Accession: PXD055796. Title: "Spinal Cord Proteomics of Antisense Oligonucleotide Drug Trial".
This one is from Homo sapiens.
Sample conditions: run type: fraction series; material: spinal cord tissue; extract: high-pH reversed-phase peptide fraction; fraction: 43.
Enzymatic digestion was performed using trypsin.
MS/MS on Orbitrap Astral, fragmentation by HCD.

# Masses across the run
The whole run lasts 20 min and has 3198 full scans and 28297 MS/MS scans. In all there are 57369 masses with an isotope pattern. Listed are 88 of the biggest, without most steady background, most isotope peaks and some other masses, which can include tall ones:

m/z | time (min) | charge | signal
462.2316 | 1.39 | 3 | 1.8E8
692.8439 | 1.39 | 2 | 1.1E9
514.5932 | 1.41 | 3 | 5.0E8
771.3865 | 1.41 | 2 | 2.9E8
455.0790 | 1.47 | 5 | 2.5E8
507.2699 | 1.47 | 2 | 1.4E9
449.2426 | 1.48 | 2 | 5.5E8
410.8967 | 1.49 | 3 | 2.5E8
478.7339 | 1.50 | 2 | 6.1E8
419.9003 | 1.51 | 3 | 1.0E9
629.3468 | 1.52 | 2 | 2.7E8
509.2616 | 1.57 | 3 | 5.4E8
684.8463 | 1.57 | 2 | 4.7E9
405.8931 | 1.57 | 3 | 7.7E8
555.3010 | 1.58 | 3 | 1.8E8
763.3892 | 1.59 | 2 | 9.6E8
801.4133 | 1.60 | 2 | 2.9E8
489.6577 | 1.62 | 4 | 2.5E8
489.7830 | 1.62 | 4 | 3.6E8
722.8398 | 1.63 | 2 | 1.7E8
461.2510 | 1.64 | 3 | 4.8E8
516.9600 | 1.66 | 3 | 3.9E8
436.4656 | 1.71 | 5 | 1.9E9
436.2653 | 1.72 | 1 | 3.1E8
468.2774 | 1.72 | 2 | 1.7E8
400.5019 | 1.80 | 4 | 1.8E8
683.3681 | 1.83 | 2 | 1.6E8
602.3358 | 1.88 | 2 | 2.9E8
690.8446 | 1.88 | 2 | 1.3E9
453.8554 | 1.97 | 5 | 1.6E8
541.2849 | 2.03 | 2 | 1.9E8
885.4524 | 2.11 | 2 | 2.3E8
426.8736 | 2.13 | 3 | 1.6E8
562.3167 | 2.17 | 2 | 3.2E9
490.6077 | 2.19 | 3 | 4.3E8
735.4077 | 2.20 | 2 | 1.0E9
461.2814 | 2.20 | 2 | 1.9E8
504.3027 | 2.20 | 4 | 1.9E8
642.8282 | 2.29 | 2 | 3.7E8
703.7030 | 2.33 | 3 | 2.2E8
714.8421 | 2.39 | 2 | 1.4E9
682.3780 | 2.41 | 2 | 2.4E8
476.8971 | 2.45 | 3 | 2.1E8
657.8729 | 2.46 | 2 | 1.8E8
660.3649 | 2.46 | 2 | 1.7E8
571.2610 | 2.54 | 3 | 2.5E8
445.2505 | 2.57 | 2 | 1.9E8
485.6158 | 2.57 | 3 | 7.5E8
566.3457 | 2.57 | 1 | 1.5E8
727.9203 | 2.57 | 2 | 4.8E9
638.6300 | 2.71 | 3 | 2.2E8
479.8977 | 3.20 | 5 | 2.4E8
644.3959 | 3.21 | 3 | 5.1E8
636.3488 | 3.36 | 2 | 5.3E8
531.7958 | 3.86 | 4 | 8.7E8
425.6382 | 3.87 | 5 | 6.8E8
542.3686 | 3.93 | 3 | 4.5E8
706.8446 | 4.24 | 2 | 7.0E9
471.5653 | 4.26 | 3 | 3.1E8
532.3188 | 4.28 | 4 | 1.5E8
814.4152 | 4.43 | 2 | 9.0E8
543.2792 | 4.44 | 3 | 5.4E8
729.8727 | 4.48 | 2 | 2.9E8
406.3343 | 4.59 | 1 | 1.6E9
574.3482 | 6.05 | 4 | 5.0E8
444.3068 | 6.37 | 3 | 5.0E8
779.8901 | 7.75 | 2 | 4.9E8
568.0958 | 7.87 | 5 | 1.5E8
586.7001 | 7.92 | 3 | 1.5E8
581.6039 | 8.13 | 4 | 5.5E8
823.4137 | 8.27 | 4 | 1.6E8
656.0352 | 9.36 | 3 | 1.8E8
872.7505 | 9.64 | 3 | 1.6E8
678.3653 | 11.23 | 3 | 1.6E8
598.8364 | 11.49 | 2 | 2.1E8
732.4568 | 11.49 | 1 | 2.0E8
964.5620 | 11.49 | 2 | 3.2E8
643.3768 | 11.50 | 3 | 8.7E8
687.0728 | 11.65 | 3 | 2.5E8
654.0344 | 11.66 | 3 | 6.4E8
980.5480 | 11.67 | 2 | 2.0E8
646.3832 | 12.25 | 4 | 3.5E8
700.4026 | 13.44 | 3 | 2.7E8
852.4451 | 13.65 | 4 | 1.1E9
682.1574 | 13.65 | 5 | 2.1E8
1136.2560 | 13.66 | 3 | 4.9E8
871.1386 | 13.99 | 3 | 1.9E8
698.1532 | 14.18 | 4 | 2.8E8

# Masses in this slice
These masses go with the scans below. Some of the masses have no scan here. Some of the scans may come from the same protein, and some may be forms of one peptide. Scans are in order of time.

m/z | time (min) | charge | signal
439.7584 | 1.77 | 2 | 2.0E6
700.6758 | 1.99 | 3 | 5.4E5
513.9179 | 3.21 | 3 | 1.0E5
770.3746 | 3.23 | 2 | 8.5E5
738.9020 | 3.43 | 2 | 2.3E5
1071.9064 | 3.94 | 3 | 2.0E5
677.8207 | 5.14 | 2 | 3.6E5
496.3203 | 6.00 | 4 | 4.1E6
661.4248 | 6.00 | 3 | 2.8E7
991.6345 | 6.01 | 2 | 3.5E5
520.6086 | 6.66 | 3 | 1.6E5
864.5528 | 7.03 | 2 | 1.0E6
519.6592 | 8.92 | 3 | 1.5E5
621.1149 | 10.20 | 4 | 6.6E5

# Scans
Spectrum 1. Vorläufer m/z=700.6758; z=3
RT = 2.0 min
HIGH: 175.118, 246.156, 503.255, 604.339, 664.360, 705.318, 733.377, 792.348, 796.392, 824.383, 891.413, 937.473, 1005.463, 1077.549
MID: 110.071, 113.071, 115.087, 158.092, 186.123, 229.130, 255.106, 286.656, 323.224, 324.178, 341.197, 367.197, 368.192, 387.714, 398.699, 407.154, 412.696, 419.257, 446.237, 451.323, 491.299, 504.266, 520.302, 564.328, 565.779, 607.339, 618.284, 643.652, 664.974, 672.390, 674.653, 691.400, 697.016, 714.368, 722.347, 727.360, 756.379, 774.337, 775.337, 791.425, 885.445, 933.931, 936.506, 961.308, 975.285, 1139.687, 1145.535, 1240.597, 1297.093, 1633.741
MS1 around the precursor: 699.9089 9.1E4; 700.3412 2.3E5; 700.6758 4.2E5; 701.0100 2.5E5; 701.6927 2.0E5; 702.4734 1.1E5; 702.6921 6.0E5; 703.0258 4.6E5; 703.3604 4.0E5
Fragment ions:
158.09: y1-NH3
175.12: y1
229.13: y2-NH3
246.16: y2
419.26: b1
446.24: y4
503.26: y5
520.30: b2
607.34: b3
618.28: y6
664.36: b4
705.32: y7
774.34: y8-H2O
775.34: y8-H2O isotope
792.35: y8
796.39: a5
824.38: b5
891.41: y9
937.47: b6
1145.54: y11-NH3
Assignment: [TMTpro]-NTSGC[Carbamidomethyl]LRN[Deamidated]VSSDGAEAR with an M+1 precursor - 0.85 / something else - 0.15
From: Splicing regulator ARVCF (ARVCF, O00192)

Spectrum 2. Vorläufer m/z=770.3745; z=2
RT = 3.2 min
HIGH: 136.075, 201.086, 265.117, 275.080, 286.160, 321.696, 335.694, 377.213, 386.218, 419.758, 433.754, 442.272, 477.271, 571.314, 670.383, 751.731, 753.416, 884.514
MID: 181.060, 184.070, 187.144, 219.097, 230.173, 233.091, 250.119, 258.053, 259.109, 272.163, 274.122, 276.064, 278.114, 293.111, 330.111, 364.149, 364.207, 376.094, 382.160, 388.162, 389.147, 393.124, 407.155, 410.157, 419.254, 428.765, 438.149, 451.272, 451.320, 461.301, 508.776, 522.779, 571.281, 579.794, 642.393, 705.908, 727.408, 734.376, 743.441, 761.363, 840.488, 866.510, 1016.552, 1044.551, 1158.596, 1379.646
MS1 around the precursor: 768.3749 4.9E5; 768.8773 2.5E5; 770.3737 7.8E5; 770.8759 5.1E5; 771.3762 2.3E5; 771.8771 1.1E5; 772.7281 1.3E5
Fragment ions:
136.08: imm(Y)
201.09: y2-H2O
219.10: y2
364.15: y3-H2O
382.16: y3
388.16: internal-IC[Carbamidomethyl]N
389.15: internal-NYE-H2O
407.16: internal-NYE
433.75: b5-H2O++
442.27: b1
522.78: b6++
571.28: b7-NH3++
571.31: b2
579.79: b7++
642.39: a3
670.38: b3
753.42: b4-H2O
761.36: p-H2O++
866.51: b5-H2O
884.51: b5
1016.55: a6
1044.55: b6
1158.60: b7
Assignment: [TMTpro]-HEVTIC[Carbamidomethyl]NYEA - 0.99
From: PITH domain-containing protein 1 (PITHD1, Q9GZP4)

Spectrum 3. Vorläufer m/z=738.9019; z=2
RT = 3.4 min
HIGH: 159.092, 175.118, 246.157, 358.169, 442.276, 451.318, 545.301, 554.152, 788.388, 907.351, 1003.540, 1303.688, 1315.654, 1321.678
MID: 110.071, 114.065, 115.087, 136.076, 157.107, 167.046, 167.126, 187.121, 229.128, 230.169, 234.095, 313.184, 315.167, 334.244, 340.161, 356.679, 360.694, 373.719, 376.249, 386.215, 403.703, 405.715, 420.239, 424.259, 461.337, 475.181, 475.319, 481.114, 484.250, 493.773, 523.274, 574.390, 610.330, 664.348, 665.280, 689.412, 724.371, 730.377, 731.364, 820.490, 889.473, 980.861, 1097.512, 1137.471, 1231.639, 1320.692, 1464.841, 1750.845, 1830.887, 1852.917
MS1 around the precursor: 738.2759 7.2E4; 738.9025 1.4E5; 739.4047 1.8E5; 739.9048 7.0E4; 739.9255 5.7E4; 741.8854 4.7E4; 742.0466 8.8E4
Fragment ions:
157.11: y1-H2O
175.12: y1
229.13: y2-NH3
246.16: y2
334.24: a1
358.17: y3-NH3
475.32: b2
545.30: y5
574.39: b3
689.41: b4
730.38: p-NH3++
731.36: y7
788.39: y8
1003.54: b8
1231.64: b10
Assignment: [TMTpro]-GLVDGGEAVEAR - 0.99
From: Cingulin (CGN, Q9P2M7)

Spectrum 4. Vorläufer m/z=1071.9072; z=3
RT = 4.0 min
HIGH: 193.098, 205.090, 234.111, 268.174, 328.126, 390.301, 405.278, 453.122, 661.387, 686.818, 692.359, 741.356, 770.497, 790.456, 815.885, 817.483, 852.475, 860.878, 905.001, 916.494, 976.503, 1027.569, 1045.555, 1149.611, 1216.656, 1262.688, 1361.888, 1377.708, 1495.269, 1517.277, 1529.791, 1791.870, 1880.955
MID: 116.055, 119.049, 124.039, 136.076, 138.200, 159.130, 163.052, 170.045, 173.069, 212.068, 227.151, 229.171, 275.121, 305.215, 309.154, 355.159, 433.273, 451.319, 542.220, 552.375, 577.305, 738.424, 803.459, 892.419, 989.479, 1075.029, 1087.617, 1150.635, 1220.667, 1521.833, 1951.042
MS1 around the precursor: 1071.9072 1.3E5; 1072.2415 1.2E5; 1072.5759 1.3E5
Fragment ions:
268.17: y2-NH3++
305.22: cleaved tag
405.28: a1
433.27: b1
451.32: y1
552.38: y2
738.42: y4
790.46: internal-K[TMTpro]EDL
803.46: b5
852.48: y5
976.50: b12++
1027.57: b7-H2O
1045.56: b7
1149.61: y8
1262.69: y9
1377.71: y10
Assignment: [TMTpro]-QAEVANQETK[TMTpro]EDLPAENGETK[TMTpro] - 0.99
From: Non-histone chromosomal protein HMG-14 (HMGN1, P05114)

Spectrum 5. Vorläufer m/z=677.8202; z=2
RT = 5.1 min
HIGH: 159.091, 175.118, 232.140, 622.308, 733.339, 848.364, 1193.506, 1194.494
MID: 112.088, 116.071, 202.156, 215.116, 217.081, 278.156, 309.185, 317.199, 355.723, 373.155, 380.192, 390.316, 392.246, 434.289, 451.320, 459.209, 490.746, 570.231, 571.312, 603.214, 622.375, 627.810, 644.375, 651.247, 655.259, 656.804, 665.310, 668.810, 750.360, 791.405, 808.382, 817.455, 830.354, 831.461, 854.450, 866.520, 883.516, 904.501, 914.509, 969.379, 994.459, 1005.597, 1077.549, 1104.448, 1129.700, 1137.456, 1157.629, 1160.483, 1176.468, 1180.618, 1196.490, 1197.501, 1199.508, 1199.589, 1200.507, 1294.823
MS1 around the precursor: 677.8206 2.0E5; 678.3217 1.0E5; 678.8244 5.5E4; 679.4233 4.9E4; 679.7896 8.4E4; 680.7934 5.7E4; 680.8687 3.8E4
Fragment ions:
112.09: imm(R-NH3)
159.09: imm(W)
175.12: y1
215.12: y2-NH3
232.14: y2
392.25: b1
603.21: internal-DDWW
622.31: b3
668.81: p-H2O++
733.34: y5
808.38: b4
830.35: y6-H2O
848.36: y6
994.46: b5
Assignment: [TMTpro]-SDDWWEGR - 0.99
From: SLIT-ROBO Rho GTPase-activating protein 2 (SRGAP2, O75044)

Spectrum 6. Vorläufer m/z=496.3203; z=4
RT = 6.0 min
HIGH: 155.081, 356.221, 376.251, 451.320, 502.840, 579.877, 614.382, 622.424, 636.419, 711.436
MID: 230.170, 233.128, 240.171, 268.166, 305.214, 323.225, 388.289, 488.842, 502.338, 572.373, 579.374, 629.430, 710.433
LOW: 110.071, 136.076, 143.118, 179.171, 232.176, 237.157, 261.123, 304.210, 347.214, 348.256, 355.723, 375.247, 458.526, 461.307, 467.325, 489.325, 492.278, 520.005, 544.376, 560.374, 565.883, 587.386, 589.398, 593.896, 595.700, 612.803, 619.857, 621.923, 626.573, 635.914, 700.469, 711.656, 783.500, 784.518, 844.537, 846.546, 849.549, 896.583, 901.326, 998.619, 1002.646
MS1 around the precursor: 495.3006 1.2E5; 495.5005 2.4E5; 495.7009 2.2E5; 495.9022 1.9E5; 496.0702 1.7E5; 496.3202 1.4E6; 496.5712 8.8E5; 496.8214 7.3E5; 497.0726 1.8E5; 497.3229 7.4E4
Fragment ions:
136.08: imm(Y)
155.08: internal-PG
233.13: internal-PY-CO
261.12: internal-PY
268.17: internal-PGI
305.21: cleaved tag
348.26: a1
356.22: y3++
376.25: b1
451.32: y1
502.84: b4++
544.38: a3
572.37: b3
579.88: b6++
587.39: internal-K[TMTpro]PG
614.38: y2
629.43: internal-PVK[TMTpro]
636.42: b7++
700.47: internal-K[TMTpro]PGI
711.44: y3
783.50: internal-PVK[TMTpro]PG
896.58: internal-PVK[TMTpro]PGI
Assignment: [TMTpro]-APVK[TMTpro]PGIPYK[TMTpro] - 0.99
From: NAD(P) transhydrogenase, mitochondrial (NNT, Q13423)

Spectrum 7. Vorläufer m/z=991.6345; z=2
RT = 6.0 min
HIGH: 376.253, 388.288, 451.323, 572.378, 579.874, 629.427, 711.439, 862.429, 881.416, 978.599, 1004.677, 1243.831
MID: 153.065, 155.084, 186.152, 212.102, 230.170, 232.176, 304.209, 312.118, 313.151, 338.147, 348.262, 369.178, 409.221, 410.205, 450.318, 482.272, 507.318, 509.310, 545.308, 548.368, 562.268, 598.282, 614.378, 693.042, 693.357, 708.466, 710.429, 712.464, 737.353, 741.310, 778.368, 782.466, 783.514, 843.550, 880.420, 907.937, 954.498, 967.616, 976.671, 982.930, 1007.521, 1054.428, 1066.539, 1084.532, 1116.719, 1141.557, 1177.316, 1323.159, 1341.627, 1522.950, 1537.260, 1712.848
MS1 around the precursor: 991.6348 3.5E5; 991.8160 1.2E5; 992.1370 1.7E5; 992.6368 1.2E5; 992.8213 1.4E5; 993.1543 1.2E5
Same neutral mass as scan 6, at another charge and at about the same time. Shared peaks include that scan's b1, b3, b6++, y1, y2 and y3.
Fragment ions:
348.26: a1
376.25: b1
451.32: y1
572.38: b3
579.87: b6++
614.38: y2
711.44: y3
978.60: y6
1004.68: b4
Assignment: [TMTpro]-APVK[TMTpro]PGIPYK[TMTpro] - 0.99
From: NAD(P) transhydrogenase, mitochondrial (NNT, Q13423)

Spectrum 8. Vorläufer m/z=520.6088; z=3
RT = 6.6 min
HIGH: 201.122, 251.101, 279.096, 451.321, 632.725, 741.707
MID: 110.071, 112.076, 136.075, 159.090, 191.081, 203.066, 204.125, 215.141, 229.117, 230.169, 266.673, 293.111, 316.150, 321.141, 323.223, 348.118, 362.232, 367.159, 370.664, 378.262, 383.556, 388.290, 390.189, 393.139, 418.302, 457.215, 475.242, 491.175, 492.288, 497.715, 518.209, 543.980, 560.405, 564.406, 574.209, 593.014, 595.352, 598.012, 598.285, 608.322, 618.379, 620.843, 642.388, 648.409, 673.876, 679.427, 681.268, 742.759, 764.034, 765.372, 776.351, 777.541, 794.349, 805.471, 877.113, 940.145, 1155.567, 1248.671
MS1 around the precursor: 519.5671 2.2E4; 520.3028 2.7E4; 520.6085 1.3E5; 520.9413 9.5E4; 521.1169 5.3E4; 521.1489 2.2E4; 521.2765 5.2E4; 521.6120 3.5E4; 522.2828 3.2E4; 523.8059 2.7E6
Fragment ions:
136.08: imm(Y)
251.10: a2
279.10: b2
316.15: internal-LSD
451.32: y1
491.18: b4-H2O
564.41: y2
679.43: y3
681.27: b6
776.35: b7-H2O
794.35: b7
Assignment: DYETATLSDIK[TMTpro] - 0.99
From: Alpha-actinin-4 (ACTN4, O43707)

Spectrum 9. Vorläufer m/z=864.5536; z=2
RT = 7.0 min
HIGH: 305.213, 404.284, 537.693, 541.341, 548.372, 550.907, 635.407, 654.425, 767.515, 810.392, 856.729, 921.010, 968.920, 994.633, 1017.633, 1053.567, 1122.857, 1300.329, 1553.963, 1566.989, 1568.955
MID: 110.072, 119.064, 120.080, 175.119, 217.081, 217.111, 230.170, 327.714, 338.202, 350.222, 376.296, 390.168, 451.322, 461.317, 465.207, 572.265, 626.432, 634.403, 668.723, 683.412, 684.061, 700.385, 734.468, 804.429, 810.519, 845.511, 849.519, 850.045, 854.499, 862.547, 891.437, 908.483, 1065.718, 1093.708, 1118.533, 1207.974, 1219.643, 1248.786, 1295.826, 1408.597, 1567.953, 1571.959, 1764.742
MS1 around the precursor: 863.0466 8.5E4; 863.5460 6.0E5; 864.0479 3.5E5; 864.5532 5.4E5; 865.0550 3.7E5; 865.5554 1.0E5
Fragment ions:
110.07: imm(H)
305.21: cleaved tag
404.28: b1
451.32: y1
541.34: b2
548.37: y2
626.43: a3
635.41: y3
654.43: b3
734.47: y4
767.52: b4
845.51: y5-NH3
862.55: y5
994.63: b6
1065.72: a7
1093.71: b7
Assignment: [TMTpro]-VHLIVQVSPK[TMTpro] - 0.99
From: Neurotrimin (NTM, Q9P121)

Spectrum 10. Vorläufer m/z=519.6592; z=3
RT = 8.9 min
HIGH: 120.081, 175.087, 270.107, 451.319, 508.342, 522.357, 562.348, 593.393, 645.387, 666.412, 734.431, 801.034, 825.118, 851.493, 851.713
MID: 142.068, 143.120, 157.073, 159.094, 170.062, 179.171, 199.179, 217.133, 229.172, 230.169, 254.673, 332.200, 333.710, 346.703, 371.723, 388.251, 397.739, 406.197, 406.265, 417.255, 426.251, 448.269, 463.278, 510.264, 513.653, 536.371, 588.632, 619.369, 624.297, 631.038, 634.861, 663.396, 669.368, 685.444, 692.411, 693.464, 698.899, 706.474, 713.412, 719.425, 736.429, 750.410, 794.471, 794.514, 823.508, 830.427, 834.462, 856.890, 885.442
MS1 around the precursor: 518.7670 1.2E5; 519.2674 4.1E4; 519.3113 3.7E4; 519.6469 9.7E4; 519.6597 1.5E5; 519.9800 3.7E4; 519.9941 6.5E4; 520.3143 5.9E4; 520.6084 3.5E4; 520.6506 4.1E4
Fragment ions:
120.08: imm(F)
406.27: b1
451.32: y1
513.65: p-H2O+++
522.36: y2
593.39: y3
666.41: b3
706.47: y4
794.47: b4
834.46: b5-NH3
851.49: b5
Assignment: [TMTpro]-TIFQGIAAK[TMTpro] - 0.99
From: 6-phosphogluconate dehydrogenase, decarboxylating (PGD, P52209)

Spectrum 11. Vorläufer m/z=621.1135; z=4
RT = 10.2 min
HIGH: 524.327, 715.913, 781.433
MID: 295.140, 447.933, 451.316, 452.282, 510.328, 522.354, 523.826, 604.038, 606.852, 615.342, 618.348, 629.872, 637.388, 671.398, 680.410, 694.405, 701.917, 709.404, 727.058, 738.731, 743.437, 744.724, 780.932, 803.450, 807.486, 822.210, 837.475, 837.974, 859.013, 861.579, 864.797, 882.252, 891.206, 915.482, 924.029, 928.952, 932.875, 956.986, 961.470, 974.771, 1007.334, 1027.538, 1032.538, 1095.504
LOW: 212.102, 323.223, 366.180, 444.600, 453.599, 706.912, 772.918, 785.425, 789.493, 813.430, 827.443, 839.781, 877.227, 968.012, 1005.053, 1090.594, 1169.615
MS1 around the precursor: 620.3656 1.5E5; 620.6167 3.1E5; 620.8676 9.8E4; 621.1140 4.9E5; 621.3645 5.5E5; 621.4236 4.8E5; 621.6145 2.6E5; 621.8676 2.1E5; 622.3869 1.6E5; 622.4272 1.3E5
Fragment ions:
212.10: internal-PN
451.32: y1
452.28: b1
522.35: y2
524.33: b3++
615.34: b2
629.87: b5++
637.39: y3
671.40: b6-H2O++
694.41: y4
706.91: b7-H2O++
715.91: b7++
772.92: b8-NH3++
781.43: b8++
807.49: y5
837.97: b9++
Assignment: [TMTpro]-FYK[TMTpro]PNTAMLLGDAK[TMTpro] - 0.99
From: NAD(P) transhydrogenase, mitochondrial (NNT, Q13423)

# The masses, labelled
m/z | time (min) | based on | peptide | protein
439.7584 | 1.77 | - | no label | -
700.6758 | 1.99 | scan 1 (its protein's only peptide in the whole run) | [TMTpro]-NTSGC[Carbamidomethyl]LRN[Deamidated]VSSDGAEAR with an M+1 precursor | ARVCF (rests on one peptide)
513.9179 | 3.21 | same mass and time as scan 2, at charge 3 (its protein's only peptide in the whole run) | [TMTpro]-HEVTIC[Carbamidomethyl]NYEA | PITHD1 (rests on one peptide)
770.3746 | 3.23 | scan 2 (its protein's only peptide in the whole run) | [TMTpro]-HEVTIC[Carbamidomethyl]NYEA | PITHD1 (rests on one peptide)
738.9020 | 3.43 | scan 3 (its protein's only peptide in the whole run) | [TMTpro]-GLVDGGEAVEAR | CGN (rests on one peptide)
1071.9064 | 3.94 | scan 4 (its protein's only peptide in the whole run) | [TMTpro]-QAEVANQETK[TMTpro]EDLPAENGETK[TMTpro] | HMGN1 (rests on one peptide)
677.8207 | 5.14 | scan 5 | [TMTpro]-SDDWWEGR | SRGAP2
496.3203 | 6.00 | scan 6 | [TMTpro]-APVK[TMTpro]PGIPYK[TMTpro] | NNT
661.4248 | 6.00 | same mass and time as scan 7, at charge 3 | [TMTpro]-APVK[TMTpro]PGIPYK[TMTpro] | NNT
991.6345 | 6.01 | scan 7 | [TMTpro]-APVK[TMTpro]PGIPYK[TMTpro] | NNT
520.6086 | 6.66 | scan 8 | DYETATLSDIK[TMTpro] | ACTN4
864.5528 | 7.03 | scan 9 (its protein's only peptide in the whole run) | [TMTpro]-VHLIVQVSPK[TMTpro] | NTM (rests on one peptide)
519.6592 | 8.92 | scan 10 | [TMTpro]-TIFQGIAAK[TMTpro] | PGD
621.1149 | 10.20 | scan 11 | [TMTpro]-FYK[TMTpro]PNTAMLLGDAK[TMTpro] | NNT

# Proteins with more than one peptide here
- Scans 6, 7 and 11: 2 peptides of NAD(P) transhydrogenase, mitochondrial (NNT, Q13423). These scans cover residues 46-55 and 1057-1070 of its 1086 residues.